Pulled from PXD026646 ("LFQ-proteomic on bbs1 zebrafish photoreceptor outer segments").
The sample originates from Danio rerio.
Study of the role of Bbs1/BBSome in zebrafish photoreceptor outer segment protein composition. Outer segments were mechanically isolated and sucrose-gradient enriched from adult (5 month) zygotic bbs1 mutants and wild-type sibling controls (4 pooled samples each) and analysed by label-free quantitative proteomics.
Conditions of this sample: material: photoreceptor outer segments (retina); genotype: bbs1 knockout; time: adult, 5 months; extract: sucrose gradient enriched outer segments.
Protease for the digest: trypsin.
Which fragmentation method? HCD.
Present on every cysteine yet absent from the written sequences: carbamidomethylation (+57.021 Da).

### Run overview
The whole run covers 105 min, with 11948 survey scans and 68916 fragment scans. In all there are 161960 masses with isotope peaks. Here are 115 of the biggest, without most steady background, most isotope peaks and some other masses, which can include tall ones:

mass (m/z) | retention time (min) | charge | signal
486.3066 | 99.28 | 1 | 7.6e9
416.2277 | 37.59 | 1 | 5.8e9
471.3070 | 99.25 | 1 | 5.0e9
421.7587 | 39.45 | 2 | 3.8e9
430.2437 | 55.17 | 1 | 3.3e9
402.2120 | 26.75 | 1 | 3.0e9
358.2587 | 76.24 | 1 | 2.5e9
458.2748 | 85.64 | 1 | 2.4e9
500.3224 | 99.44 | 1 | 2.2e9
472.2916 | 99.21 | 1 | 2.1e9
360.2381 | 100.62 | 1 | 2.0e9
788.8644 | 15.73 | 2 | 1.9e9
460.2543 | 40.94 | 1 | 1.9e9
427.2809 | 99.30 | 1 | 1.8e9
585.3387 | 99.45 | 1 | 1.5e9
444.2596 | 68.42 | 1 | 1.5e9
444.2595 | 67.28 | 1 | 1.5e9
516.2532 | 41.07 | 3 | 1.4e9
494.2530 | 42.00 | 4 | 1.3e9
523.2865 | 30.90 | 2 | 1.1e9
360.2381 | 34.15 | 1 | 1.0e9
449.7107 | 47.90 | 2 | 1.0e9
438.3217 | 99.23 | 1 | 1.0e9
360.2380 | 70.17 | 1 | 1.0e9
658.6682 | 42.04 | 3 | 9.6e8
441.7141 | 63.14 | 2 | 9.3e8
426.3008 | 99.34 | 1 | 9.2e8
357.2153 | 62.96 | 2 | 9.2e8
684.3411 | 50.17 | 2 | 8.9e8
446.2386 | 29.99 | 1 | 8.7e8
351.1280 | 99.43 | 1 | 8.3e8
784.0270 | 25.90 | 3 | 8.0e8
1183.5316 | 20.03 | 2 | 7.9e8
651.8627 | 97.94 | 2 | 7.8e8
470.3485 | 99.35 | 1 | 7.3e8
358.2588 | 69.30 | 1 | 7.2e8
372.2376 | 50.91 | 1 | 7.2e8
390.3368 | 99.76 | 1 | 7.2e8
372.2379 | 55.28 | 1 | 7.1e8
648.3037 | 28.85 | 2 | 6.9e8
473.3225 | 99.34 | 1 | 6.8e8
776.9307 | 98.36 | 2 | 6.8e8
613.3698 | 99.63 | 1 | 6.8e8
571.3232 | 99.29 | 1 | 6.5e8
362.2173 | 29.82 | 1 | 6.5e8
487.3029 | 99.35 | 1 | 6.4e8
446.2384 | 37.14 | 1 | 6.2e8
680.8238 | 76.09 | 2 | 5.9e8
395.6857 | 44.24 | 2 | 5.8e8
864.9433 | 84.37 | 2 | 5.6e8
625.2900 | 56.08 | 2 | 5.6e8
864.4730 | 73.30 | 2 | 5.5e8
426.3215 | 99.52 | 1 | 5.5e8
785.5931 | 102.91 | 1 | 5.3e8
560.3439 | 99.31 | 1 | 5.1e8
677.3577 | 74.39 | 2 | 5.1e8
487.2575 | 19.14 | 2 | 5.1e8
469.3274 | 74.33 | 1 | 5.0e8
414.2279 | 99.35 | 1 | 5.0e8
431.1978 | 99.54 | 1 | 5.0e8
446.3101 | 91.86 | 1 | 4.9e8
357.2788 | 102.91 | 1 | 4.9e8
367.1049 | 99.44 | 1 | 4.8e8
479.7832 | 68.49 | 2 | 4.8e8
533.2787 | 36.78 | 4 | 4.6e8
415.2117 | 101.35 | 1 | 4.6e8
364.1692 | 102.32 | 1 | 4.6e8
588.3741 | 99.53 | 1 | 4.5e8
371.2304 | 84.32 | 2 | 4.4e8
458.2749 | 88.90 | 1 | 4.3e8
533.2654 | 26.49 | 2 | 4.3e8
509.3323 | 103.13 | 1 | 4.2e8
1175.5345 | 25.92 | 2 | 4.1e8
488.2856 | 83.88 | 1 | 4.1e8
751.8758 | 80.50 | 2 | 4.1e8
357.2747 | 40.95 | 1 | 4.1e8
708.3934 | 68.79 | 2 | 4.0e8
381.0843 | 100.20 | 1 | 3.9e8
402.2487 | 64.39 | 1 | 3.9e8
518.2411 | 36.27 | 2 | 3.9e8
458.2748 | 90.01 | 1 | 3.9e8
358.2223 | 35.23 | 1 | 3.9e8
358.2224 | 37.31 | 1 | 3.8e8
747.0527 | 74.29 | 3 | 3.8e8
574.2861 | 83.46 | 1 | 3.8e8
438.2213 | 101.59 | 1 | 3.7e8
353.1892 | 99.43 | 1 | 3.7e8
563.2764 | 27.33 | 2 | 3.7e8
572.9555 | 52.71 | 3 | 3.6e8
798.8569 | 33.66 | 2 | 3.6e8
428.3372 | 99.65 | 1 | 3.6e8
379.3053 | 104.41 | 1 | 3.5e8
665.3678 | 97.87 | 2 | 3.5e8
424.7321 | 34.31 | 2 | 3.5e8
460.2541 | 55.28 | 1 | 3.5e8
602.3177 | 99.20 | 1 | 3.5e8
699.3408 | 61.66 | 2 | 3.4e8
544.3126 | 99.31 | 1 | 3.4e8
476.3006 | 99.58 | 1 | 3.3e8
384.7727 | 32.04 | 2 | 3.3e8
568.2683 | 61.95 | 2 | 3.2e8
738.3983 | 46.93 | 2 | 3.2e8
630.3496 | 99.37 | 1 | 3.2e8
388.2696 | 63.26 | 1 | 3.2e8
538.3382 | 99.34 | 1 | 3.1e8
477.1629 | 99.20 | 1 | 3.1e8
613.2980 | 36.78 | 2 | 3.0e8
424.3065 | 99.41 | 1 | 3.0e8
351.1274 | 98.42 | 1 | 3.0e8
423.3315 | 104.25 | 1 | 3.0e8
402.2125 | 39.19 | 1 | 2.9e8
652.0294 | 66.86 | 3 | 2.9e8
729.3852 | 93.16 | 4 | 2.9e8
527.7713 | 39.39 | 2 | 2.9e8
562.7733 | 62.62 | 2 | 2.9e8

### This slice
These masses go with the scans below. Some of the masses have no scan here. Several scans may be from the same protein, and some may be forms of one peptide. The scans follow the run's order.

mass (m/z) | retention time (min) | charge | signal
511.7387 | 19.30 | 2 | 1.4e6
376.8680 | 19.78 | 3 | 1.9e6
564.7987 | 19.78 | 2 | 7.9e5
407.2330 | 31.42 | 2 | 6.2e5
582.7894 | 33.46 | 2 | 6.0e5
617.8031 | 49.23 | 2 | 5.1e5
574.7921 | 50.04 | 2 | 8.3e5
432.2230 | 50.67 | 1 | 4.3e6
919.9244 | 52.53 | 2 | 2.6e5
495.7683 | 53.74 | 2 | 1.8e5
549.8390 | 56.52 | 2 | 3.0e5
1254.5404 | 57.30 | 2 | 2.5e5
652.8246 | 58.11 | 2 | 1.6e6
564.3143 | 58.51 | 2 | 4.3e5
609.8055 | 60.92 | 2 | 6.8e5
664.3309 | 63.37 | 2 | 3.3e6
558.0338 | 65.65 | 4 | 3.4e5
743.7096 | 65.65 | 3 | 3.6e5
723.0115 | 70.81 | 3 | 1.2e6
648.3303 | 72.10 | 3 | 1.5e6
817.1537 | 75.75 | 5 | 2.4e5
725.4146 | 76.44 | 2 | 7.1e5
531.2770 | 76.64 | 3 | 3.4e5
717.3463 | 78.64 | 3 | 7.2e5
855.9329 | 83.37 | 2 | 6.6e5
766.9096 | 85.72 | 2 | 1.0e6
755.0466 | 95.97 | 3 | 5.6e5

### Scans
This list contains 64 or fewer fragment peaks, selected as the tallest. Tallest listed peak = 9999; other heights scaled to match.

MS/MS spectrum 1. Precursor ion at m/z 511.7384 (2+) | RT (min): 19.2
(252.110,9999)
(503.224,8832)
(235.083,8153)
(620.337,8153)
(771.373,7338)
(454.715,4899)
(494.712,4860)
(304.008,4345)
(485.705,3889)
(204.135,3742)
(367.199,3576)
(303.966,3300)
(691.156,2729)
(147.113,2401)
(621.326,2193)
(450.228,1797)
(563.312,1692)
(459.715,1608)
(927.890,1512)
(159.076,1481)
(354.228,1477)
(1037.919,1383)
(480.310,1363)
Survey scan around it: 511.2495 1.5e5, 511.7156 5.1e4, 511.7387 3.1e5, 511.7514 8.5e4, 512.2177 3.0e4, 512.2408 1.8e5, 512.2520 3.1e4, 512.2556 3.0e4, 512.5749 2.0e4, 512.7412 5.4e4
Interpreted peaks: y1 = 147.11, y2 = 204.14, b2-NH3 = 235.08, b2 = 252.11, y3 = 367.20, y7++ = 454.72, prec-NH3++ = 503.22, y6 = 771.37
Peptide: NHFEQYGK - near certain
Protein: Zgc:77366 (hnrnpa0a, Q6NYB0)

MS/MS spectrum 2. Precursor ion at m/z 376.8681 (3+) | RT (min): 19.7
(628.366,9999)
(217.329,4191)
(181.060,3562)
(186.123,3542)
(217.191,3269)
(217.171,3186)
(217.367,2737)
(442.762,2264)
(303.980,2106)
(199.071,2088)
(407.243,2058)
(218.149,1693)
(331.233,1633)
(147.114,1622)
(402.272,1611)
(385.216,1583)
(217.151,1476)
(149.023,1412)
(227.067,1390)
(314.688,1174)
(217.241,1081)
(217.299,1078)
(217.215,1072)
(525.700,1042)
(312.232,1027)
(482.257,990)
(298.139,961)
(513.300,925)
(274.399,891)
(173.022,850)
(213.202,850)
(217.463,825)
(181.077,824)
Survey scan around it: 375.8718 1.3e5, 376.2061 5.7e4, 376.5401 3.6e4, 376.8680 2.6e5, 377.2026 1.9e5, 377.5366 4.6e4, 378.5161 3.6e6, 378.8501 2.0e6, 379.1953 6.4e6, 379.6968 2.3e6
Interpreted peaks: y1 = 147.11, y2 = 218.15, b2-H2O = 227.07, internal PEA = 298.14, y6++ = 314.69, y3 = 331.23, y4 = 402.27, y8++ = 407.24, y9++ = 442.76, internal PEALA = 482.26, y5-H2O = 513.30, y6 = 628.37
Peptide: EDAGKPEALAK - near certain
Protein: Zgc:77366 (hnrnpa0a, Q6NYB0)

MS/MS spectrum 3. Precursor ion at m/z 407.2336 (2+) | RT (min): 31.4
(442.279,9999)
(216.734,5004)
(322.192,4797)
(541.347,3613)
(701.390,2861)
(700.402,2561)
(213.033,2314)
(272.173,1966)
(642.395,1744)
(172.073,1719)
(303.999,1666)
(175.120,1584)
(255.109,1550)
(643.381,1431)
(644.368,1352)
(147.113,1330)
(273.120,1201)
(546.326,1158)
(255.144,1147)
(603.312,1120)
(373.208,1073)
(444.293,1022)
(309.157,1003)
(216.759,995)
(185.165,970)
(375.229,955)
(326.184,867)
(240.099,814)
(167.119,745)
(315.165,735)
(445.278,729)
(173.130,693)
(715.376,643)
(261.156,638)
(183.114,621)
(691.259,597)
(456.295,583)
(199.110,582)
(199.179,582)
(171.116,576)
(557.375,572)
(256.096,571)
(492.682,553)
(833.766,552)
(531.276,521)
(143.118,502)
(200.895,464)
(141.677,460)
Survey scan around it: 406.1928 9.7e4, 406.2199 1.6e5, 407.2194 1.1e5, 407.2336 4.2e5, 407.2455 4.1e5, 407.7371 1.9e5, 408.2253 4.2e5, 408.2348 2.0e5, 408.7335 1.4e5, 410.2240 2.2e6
Interpreted peaks: b2 = 172.07, y1 = 175.12, b3-H2O = 255.11, y2-NH3 = 255.14, b3-NH3 = 256.10, y2 = 272.17, b3 = 273.12, internal NTV = 315.17, y4 = 442.28, y5 = 541.35, y6 = 642.40
Peptide: GNTVGLPR - near certain
Protein: Mitochondrial-processing peptidase subunit alpha (pmpca, Q5U3T6)

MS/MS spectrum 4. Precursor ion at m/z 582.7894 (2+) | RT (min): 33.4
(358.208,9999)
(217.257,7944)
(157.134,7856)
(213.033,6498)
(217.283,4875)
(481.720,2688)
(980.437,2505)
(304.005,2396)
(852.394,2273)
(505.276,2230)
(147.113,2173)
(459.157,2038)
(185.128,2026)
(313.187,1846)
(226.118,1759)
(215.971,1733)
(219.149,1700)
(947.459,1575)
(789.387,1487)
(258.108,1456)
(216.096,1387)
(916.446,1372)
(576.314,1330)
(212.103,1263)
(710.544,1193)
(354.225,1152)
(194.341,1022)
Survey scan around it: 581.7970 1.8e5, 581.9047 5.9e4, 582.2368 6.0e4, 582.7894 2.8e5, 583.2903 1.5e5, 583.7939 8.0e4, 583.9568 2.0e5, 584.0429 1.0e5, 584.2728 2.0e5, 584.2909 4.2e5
Interpreted peaks: y1 = 147.11, a2 = 157.13, b2 = 185.13, internal PN = 212.10, internal QE = 258.11, b3 = 313.19, y3 = 358.21, y8-H2O++ = 481.72, y4 = 505.28, y5 = 576.31, y7 = 852.39, y8-CH4SO = 916.45
Peptide: AIQEM(ox)AFPNK - near certain
Protein: Sodium-coupled neutral amino acid transporter 3 isoform X1 (slc38a3b, A0A0R4IAD9)

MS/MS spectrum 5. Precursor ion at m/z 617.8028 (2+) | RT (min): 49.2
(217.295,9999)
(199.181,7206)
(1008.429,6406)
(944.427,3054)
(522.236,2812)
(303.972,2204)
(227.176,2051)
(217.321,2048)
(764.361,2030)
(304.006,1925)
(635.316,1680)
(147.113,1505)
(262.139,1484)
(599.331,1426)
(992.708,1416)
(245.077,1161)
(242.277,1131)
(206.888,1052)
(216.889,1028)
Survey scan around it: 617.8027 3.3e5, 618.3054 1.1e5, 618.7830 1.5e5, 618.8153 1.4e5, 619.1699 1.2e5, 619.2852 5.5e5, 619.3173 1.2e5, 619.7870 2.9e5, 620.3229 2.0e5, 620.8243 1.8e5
Interpreted peaks: a2 = 199.18, b2 = 227.18, internal DE = 245.08, y4 = 522.24, y5 = 635.32, y6 = 764.36, y8-CH4SO = 944.43, y8 = 1008.43
Peptide: LLDEEIEM(ox)AR - very likely
Protein: Mitochondrial-processing peptidase subunit alpha (pmpca, Q5U3T6)

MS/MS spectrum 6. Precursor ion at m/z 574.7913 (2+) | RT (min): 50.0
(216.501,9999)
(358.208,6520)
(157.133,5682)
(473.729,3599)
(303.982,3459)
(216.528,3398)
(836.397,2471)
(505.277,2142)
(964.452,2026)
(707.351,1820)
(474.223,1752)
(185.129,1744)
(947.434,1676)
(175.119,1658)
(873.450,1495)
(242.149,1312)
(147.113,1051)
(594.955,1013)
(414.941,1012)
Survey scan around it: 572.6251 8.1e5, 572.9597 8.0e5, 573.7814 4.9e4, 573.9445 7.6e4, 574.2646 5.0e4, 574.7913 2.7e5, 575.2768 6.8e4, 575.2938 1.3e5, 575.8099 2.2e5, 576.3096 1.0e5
Compared with scan 4, this peptide measures about 16.00 Da lighter. Shared peaks include scan 4's b2, y1, y3 and y4. Shifted by that mass: that scan's y7 to 836.40.
Interpreted peaks: y1 = 147.11, a2 = 157.13, b2 = 185.13, internal IQ = 242.15, y3 = 358.21, y8-H2O++ = 473.73, y8-NH3++ = 474.22, y4 = 505.28, y6 = 707.35, y7 = 836.40, y8-NH3 = 947.43, y8 = 964.45
Peptide: AIQEMAFPNK - near certain
Protein: Sodium-coupled neutral amino acid transporter 3 isoform X1 (slc38a3b, A0A0R4IAD9)

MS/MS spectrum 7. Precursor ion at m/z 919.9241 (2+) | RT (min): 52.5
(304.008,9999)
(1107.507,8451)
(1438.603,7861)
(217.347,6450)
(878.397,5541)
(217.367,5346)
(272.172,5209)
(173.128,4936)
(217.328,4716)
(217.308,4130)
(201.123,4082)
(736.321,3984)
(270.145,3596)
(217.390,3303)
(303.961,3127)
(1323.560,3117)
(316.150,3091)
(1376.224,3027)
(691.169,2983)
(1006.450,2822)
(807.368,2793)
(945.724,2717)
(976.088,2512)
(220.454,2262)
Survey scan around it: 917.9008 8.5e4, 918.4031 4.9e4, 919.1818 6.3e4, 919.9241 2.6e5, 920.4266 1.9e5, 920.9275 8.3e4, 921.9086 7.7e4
Interpreted peaks: a2 = 173.13, b2 = 201.12, b3-H2O = 270.15, y2 = 272.17, internal SID = 316.15, y6 = 736.32, y7 = 807.37, y8 = 878.40, y9 = 1006.45, y10 = 1107.51, y12 = 1323.56, y13 = 1438.60
Peptide: SLSIDSETQAADEGYPR - near certain
Protein: GTP-binding protein REM 2 (rem2, B0R168)

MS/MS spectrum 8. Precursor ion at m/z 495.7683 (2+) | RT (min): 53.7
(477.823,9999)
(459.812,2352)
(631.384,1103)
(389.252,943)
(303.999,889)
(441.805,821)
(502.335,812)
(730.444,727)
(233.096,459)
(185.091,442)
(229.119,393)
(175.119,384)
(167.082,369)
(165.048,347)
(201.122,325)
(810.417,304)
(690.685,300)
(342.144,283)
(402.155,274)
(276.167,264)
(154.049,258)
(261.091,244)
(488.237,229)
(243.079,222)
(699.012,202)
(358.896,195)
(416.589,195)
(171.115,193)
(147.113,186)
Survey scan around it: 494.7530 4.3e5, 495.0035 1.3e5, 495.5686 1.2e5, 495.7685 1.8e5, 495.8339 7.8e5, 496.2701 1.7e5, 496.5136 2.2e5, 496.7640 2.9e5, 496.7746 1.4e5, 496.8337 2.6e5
Interpreted peaks: y1 = 175.12, a2 = 233.10, b2-H2O = 243.08, b2 = 261.09, y2 = 276.17, b3-H2O = 342.14, y3 = 389.25, y4 = 502.34, y5 = 631.38, y6 = 730.44
Peptide: EMVEIITR - near certain
Protein: Mitochondrial-processing peptidase subunit alpha (pmpca, Q5U3T6)

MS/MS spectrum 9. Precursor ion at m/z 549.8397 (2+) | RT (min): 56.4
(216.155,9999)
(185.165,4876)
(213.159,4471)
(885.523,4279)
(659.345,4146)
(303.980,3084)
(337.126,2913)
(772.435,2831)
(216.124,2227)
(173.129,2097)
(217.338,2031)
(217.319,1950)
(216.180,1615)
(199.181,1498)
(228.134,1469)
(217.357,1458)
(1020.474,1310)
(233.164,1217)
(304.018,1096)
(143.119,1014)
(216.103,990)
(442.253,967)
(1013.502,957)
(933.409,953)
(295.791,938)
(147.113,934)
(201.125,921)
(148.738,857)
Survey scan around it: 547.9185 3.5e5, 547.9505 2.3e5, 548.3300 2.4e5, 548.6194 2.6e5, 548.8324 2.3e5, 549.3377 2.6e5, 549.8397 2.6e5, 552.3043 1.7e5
Interpreted peaks: y1 = 147.11, a2 = 185.17, b2 = 213.16, y7 = 659.35, y8 = 772.44, y9 = 885.52
Peptide: IVLLGQNGVGK as its M+1 isotope - very likely
Protein: GTP-binding protein REM 2 (rem2, B0R168)

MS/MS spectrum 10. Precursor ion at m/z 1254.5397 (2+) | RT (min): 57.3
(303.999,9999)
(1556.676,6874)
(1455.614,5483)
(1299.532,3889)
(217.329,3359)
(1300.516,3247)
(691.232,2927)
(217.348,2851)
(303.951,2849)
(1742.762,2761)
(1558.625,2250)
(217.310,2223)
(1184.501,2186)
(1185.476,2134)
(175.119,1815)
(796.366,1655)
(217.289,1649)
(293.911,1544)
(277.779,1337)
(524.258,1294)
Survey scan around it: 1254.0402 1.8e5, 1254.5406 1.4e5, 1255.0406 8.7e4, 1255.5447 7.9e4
Interpreted peaks: y1 = 175.12, y3 = 524.26, y6 = 796.37, y10 = 1184.50, y11 = 1299.53, y13 = 1455.61, y14 = 1556.68, y16 = 1742.76
Peptide: YGSGSGQQSVTGVDSADDANSYWR as its M+1 isotope - very likely
Protein: Stromal cell-derived factor 2-like 1 (sdf2l1, A2BIR7)

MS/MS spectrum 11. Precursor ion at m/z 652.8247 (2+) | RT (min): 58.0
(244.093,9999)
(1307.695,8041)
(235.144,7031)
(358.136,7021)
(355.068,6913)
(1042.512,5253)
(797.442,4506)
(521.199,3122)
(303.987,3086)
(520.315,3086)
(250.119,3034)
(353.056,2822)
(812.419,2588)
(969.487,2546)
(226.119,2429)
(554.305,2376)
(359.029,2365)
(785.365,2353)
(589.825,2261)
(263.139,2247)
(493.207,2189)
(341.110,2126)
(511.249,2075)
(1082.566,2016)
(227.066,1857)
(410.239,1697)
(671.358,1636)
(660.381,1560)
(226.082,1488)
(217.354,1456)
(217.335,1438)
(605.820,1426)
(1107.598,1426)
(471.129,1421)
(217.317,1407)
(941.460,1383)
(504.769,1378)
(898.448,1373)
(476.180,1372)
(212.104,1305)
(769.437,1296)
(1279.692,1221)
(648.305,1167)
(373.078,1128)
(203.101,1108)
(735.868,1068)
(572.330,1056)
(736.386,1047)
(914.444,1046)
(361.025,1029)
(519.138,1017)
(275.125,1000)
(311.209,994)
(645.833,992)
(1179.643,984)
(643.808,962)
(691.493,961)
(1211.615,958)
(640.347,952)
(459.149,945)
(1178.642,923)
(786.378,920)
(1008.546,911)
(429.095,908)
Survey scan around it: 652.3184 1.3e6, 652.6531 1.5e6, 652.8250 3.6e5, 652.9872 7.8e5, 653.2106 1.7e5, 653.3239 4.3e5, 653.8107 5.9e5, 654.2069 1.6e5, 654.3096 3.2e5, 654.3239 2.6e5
Interpreted peaks: a2 = 235.14, b2 = 263.14, y4 = 520.32, y6 = 812.42, y7 = 941.46, y8 = 1042.51
Peptide: YVTEYEPYLK - very likely
Protein: Si:dkey-19f23.3 (tm6sf2b, A1L2E0)

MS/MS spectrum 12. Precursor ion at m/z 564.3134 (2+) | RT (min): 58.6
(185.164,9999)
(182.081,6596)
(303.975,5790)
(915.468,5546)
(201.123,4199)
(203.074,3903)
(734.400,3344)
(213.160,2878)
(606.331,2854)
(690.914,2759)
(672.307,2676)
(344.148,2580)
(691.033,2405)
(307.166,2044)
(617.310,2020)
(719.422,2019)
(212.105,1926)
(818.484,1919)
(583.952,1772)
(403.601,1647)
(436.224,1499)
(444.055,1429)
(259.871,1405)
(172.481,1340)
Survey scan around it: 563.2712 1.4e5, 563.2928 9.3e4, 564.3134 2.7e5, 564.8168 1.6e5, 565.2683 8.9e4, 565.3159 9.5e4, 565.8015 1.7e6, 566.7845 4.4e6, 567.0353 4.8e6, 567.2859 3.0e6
Interpreted peaks: no assignments
Peptide: not identified

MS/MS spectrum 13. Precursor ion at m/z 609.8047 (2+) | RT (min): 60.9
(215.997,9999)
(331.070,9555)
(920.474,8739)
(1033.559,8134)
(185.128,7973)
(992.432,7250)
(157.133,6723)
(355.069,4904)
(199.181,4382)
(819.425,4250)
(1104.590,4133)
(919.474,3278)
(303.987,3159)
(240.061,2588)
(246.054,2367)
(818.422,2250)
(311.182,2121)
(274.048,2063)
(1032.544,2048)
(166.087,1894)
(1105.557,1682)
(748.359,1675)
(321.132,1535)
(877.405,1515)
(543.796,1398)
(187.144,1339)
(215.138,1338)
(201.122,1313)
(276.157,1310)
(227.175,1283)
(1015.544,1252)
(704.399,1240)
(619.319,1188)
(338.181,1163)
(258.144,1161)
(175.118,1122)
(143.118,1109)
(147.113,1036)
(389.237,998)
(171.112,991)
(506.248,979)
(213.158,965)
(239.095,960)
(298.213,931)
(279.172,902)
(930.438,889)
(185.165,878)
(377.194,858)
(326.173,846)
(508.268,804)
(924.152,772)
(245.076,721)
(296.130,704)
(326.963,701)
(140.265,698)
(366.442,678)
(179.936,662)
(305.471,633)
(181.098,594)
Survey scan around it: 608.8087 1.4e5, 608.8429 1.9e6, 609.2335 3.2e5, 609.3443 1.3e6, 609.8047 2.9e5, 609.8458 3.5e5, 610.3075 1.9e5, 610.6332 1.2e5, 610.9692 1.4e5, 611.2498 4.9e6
Against scan 5, the neutral mass is about 16.00 Da lighter. Shared peaks include that scan's b2. Shifted by that mass: that scan's y5 to 619.32, y6 to 748.36, y8 to 992.43.
Interpreted peaks: y1 = 175.12, a2 = 199.18, b2 = 227.18, y3 = 377.19, y5 = 619.32, y6 = 748.36, y7 = 877.41, y8 = 992.43
Peptide: LLDEEIEMAR - very likely
Protein: Mitochondrial-processing peptidase subunit alpha (pmpca, Q5U3T6)
Likely co-fragmented peptide: IALTDNSLIEK [z=2] - y1 = 147.11, b2 = 185.13, b3 = 298.21, y3 = 389.24, y7 = 818.42, y8 = 919.47

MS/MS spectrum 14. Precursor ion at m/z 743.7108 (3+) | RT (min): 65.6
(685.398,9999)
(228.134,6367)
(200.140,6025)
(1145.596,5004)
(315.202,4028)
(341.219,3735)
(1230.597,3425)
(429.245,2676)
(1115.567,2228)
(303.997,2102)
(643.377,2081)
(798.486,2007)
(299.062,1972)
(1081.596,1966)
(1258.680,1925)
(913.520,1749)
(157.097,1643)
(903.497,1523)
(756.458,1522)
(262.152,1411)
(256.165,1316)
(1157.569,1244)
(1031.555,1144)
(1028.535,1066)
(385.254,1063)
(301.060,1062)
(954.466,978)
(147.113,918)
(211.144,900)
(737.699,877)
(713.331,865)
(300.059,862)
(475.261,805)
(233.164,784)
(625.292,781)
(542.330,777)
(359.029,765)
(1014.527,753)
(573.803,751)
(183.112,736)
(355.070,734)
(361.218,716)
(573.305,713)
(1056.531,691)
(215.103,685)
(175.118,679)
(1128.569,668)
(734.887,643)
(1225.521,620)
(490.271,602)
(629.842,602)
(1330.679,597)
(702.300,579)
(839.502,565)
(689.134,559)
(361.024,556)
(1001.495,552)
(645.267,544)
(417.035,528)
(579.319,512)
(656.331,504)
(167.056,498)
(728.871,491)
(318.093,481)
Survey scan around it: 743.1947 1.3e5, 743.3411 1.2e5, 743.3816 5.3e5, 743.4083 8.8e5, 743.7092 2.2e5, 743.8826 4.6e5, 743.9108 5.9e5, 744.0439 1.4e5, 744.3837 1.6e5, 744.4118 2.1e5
Interpreted peaks: y1 = 175.12, y3 = 385.25, b6 = 625.29, prec-NH3+++ = 737.70, b9-H2O = 954.47, y10 = 1157.57
Peptide: HTGTEVFLSVTGEQYGHPIR as its M+1 isotope - likely
Protein: Stromal cell-derived factor 2-like 1 (sdf2l1, A2BIR7), if the peptide is right

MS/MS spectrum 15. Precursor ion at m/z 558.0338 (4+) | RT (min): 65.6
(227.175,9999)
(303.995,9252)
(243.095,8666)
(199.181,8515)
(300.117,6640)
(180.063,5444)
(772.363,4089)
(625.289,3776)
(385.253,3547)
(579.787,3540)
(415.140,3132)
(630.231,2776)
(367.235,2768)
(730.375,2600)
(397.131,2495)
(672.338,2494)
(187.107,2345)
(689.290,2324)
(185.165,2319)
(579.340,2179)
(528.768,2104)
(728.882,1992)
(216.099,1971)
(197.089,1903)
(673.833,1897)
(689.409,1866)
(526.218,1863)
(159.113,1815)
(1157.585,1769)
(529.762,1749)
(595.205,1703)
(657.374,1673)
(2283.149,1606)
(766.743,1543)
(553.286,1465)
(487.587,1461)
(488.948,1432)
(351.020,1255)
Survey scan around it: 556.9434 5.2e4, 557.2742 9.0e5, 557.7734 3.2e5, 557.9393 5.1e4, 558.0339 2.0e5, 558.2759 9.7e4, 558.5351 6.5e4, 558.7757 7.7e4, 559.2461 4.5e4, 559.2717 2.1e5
Interpreted peaks: y3 = 385.25, b5 = 526.22, y9++ = 528.77, prec-H2O++++ = 553.29, y5 = 579.34, b6 = 625.29, y12++ = 672.34, y13++ = 728.88, b7 = 772.36, y10 = 1157.59
Peptide: HTGTEVFLSVTGEQYGHPIR as its M+1 isotope - very likely
Protein: Stromal cell-derived factor 2-like 1 (sdf2l1, A2BIR7)

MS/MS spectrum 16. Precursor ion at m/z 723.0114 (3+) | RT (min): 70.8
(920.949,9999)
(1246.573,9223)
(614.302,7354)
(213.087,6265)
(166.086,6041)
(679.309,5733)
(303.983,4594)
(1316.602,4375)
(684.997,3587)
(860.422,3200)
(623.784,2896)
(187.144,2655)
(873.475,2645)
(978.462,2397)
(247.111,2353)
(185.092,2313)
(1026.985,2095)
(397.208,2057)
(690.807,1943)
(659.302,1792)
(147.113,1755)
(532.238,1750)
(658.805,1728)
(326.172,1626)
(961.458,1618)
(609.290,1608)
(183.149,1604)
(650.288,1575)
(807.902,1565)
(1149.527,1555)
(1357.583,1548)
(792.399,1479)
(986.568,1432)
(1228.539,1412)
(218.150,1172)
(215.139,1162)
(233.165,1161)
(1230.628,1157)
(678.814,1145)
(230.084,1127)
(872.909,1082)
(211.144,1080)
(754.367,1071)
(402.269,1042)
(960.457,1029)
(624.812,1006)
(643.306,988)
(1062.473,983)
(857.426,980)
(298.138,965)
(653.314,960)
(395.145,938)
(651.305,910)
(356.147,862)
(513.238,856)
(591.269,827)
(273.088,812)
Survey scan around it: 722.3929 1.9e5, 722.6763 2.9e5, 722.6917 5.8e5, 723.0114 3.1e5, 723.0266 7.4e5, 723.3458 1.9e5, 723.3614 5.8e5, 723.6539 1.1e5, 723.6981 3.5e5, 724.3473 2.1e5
Interpreted peaks: b2 = 247.11, internal DPI = 326.17, y4 = 513.24, b5 = 532.24, y11++ = 623.78, y5 = 650.29, y12-H2O++ = 678.81, b6 = 679.31, b7 = 792.40, y7 = 860.42, y17++ = 960.46, y9 = 1062.47, y10 = 1149.53, y11-H2O = 1228.54, y11 = 1246.57, y12-NH3 = 1357.58
Peptide: VM(ox)EGVFIQPSSDPIHHDEL as its M+1 isotope - near certain
Protein: Stromal cell-derived factor 2-like 1 (sdf2l1, A2BIR7)

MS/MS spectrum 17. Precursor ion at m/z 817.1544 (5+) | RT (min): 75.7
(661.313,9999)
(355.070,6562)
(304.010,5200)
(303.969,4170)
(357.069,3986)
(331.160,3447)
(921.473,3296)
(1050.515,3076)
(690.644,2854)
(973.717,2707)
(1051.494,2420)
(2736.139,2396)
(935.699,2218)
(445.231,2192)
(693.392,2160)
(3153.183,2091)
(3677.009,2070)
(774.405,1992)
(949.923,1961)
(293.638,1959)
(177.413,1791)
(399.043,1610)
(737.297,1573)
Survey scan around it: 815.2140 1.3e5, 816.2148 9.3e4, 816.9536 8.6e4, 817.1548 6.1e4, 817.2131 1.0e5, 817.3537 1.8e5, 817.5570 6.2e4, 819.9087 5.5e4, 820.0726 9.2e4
Interpreted peaks: y6++ = 331.16, y6 = 661.31, y7 = 774.41, y8 = 921.47, y9 = 1050.52
Peptide: TM(ox)MEEEQN(deam)GTHHDRFDDPDSTLAENIEFLPNSESK as its M+1 isotope - toss-up; else TM(ox)MEEEQNGTHHDRFDDPDSTLAEN(deam)IEFLPNSESK as its M+1 isotope - long shot
Protein: Sodium-coupled neutral amino acid transporter 3 isoform X1 (slc38a3b, A0A0R4IAD9), if the peptide is right

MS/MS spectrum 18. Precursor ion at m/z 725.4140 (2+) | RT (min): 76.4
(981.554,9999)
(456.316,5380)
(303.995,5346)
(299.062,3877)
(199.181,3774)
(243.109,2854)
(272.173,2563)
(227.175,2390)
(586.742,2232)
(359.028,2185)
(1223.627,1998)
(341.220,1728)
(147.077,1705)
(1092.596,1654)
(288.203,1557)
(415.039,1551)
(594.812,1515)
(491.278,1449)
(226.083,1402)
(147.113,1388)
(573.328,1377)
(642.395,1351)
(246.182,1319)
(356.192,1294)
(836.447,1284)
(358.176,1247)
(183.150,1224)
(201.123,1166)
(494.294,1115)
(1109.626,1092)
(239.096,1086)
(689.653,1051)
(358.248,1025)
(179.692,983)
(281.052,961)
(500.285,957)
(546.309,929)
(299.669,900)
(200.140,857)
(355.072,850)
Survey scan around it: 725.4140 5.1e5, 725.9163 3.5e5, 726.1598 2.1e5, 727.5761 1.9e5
Interpreted peaks: y1 = 147.11, b2-NH3 = 226.08, b2 = 243.11, y2 = 246.18, b3 = 356.19, y4 = 456.32, y9++ = 491.28, y9 = 981.55
Peptide: NQIISHFGPLPVK - toss-up
Protein: LON peptidase N-terminal domain and RING finger protein 2 (si:ch1073-440b2.1, A0AC58JNC6), if the peptide is right

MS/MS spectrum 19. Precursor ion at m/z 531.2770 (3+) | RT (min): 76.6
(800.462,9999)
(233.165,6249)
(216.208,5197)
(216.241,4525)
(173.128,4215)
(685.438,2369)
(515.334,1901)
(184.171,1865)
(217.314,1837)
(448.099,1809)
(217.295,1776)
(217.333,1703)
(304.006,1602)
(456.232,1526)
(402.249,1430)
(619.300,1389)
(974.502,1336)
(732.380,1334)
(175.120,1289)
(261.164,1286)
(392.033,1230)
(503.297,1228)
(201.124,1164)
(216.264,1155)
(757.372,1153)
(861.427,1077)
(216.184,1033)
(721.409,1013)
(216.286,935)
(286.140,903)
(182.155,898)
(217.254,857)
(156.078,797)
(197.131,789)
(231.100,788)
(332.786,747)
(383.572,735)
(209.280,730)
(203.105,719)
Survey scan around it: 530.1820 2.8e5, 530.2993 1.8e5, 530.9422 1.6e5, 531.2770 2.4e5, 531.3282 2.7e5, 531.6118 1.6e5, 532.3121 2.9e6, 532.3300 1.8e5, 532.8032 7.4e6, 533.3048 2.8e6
Interpreted peaks: no assignments
Peptide: not identified

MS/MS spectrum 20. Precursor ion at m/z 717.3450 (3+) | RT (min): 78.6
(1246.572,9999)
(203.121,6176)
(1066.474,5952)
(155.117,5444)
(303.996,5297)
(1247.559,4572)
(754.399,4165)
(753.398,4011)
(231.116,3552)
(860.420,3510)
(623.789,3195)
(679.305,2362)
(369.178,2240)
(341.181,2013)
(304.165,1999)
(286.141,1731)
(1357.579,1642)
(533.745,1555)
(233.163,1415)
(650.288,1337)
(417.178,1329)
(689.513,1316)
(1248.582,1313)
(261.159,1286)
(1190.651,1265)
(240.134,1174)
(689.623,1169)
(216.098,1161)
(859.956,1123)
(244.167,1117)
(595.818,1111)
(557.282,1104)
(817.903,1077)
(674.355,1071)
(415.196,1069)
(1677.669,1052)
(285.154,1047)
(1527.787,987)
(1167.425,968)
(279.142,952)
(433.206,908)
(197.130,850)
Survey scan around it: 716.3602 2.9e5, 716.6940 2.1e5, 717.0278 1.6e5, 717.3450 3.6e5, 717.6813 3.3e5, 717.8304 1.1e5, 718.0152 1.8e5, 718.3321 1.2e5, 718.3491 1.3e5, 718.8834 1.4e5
Interpreted peaks: a2 = 203.12, b2 = 231.12, internal EGV = 286.14, internal GVF = 304.17, b4 = 417.18, internal EGVF = 433.21, y11++ = 623.79, y5 = 650.29, y12-NH3++ = 679.31, y14++ = 817.90, y7 = 860.42, y11 = 1246.57, y12-NH3 = 1357.58
Peptide: VMEGVFIQPSSDPIHHDEL - very likely
Protein: Stromal cell-derived factor 2-like 1 (sdf2l1, A2BIR7)

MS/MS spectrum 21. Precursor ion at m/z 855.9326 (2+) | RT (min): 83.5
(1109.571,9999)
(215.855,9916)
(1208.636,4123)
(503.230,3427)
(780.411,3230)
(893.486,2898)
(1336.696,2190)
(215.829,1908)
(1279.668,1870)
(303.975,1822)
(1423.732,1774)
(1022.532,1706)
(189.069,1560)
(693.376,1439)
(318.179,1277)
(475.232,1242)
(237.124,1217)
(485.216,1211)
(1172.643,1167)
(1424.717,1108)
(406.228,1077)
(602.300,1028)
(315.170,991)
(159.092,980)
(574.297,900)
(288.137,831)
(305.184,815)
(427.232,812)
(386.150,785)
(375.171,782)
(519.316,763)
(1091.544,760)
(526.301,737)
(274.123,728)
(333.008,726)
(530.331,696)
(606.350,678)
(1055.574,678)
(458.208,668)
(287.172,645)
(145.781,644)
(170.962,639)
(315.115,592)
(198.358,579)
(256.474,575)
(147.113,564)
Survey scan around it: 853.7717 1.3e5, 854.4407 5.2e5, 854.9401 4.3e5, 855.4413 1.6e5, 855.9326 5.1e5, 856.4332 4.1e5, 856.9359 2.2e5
Interpreted peaks: y1 = 147.11, b2 = 189.07, y3-H2O = 287.17, b3 = 288.14, y3 = 305.18, internal VSGA = 315.17, b4 = 375.17, y4 = 406.23, a6 = 475.23, b6-H2O = 485.22, b6 = 503.23, y5 = 519.32, b7 = 602.30, y6 = 606.35, y7 = 693.38, y8 = 780.41, y9 = 893.49, y10 = 1022.53, y11-H2O = 1091.54, y11 = 1109.57, y12 = 1208.64, y13 = 1279.67, y14 = 1336.70, y15 = 1423.73
Peptide: GMVSGAVSEISSSLTGTK - near certain
Protein: Vacuolar proton pump subunit B (atp6v1b2, Q8QHA6)

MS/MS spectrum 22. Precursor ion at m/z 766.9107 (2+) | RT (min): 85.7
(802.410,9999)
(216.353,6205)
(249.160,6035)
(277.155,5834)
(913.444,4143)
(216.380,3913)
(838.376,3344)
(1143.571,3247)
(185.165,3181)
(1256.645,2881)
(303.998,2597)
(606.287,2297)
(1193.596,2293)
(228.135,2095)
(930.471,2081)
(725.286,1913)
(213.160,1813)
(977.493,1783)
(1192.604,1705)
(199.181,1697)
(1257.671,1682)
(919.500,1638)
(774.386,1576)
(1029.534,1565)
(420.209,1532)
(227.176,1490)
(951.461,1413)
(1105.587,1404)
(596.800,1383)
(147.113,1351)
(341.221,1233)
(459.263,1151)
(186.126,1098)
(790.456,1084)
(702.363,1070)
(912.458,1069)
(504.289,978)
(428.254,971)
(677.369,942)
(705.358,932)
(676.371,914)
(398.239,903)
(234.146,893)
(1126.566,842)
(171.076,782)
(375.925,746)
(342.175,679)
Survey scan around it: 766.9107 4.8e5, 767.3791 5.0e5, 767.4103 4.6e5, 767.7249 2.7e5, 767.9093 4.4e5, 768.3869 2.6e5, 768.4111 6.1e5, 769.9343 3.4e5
Interpreted peaks: y1 = 147.11, internal LL-CO = 199.18, internal LL = 227.18, internal LN = 228.14, y2 = 234.15, a2 = 249.16, b2 = 277.16, internal LLN = 341.22, internal NVQ = 342.18, y4 = 420.21, b4 = 504.29, y5 = 606.29, y12-H2O++ = 676.37, y6 = 705.36, y7 = 802.41, y8-H2O = 912.46, y8-NH3 = 913.44, y8 = 930.47, y9 = 1029.53, y10-NH3 = 1126.57, y10 = 1143.57, y11 = 1256.65
Peptide: YLLNVQPVWGESK - near certain
Protein: Mitochondrial-processing peptidase subunit alpha (pmpca, Q5U3T6)

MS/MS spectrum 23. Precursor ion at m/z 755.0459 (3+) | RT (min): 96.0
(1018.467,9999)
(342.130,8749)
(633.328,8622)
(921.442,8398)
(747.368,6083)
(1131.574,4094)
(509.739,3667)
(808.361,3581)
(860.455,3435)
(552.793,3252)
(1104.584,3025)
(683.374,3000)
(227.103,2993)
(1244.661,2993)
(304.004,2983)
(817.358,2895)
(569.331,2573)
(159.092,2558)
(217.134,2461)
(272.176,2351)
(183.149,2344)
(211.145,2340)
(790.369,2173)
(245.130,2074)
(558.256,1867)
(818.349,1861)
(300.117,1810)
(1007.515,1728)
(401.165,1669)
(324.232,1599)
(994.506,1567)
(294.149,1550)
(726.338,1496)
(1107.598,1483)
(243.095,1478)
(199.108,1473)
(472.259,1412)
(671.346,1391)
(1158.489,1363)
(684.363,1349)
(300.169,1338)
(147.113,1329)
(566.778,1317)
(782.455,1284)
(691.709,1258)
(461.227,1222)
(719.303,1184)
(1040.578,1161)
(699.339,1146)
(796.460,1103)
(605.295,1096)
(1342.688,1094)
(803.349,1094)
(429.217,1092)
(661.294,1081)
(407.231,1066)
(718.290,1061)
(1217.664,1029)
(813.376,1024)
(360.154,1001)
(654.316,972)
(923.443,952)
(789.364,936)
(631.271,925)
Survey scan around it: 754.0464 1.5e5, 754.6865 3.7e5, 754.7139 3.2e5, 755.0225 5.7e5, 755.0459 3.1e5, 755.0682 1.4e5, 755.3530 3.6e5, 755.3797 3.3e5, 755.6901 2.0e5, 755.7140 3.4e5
Interpreted peaks: y1 = 147.11, internal EPD = 342.13, b7++ = 461.23, y9++ = 509.74, y5 = 605.30, b5 = 661.29, y12++ = 671.35, y7 = 790.37, b6 = 808.36, b7 = 921.44, y9 = 1018.47, b9 = 1131.57, b10 = 1244.66
Peptide: REPDYFLPILPMGQTNNEK as its M+1 isotope - very likely
Protein: Si:dkey-19f23.3 (tm6sf2b, A1L2E0)

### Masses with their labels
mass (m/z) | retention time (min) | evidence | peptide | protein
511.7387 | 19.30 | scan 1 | NHFEQYGK | hnrnpa0a
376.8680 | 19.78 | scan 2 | EDAGKPEALAK | hnrnpa0a
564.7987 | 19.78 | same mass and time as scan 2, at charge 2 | EDAGKPEALAK | hnrnpa0a
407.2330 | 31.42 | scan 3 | GNTVGLPR | pmpca
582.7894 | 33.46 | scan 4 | AIQEM(ox)AFPNK | slc38a3b
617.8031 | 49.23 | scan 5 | LLDEEIEM(ox)AR | pmpca
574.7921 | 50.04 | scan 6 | AIQEMAFPNK | slc38a3b
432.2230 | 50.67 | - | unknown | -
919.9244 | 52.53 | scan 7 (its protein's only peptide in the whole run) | SLSIDSETQAADEGYPR | rem2 (rests on one peptide)
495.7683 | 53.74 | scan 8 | EMVEIITR | pmpca
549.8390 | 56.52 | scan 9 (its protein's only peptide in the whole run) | IVLLGQNGVGK as its M+1 isotope | rem2 (rests on one peptide)
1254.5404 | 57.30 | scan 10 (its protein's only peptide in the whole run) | YGSGSGQQSVTGVDSADDANSYWR as its M+1 isotope | sdf2l1 (rests on one peptide)
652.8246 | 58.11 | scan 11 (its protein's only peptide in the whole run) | YVTEYEPYLK | tm6sf2b (rests on one peptide)
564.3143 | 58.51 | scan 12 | unknown | -
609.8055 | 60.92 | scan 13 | LLDEEIEMAR | pmpca
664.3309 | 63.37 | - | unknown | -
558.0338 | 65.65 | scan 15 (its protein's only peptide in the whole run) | HTGTEVFLSVTGEQYGHPIR as its M+1 isotope | sdf2l1 (rests on one peptide)
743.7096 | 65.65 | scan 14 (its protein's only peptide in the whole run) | HTGTEVFLSVTGEQYGHPIR as its M+1 isotope (uncertain) | sdf2l1, if the peptide is right (rests on one peptide)
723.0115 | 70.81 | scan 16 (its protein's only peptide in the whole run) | VM(ox)EGVFIQPSSDPIHHDEL as its M+1 isotope | sdf2l1 (rests on one peptide)
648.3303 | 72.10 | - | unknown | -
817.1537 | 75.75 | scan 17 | TM(ox)MEEEQN(deam)GTHHDRFDDPDSTLAENIEFLPNSESK as its M+1 isotope (only a guess) | slc38a3b, if the peptide is right
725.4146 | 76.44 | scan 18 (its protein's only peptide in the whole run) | NQIISHFGPLPVK (only a guess) | LON peptidase N-terminal domain and RING finger protein 2 (A0AC58JNC6), if the peptide is right (rests on one peptide)
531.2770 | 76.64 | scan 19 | unknown | -
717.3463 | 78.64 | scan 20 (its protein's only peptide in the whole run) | VMEGVFIQPSSDPIHHDEL | sdf2l1 (rests on one peptide)
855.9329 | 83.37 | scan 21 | GMVSGAVSEISSSLTGTK | atp6v1b2
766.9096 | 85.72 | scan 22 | YLLNVQPVWGESK | pmpca
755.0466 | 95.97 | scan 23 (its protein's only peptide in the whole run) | REPDYFLPILPMGQTNNEK as its M+1 isotope | tm6sf2b (rests on one peptide)

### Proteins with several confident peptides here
- Scans 1 and 2: 2 peptides of Zgc:77366 (hnrnpa0a, Q6NYB0). These scans cover residues 28-35 and 89-99 of its 305 residues.
- Scans 3, 5, 8, 13 and 22: 4 peptides of Mitochondrial-processing peptidase subunit alpha (pmpca, Q5U3T6). These scans cover residues 168-177, 208-215, 262-274 and 395-402 of its 517 residues.
- Scans 7 and 9: 2 peptides of GTP-binding protein REM 2 (rem2, B0R168). These scans cover residues 77-87 and 101-117 of its 306 residues.
- Scans 10, 15, 16 and 20: 3 peptides of Stromal cell-derived factor 2-like 1 (sdf2l1, A2BIR7). These scans cover residues 58-81, 162-181 and 200-218 of its 218 residues. Scan 14 may belong here too.
- Scans 11 and 23: 2 peptides of Si:dkey-19f23.3 (tm6sf2b, A1L2E0). These scans cover residues 247-256 and 353-371 of its 374 residues.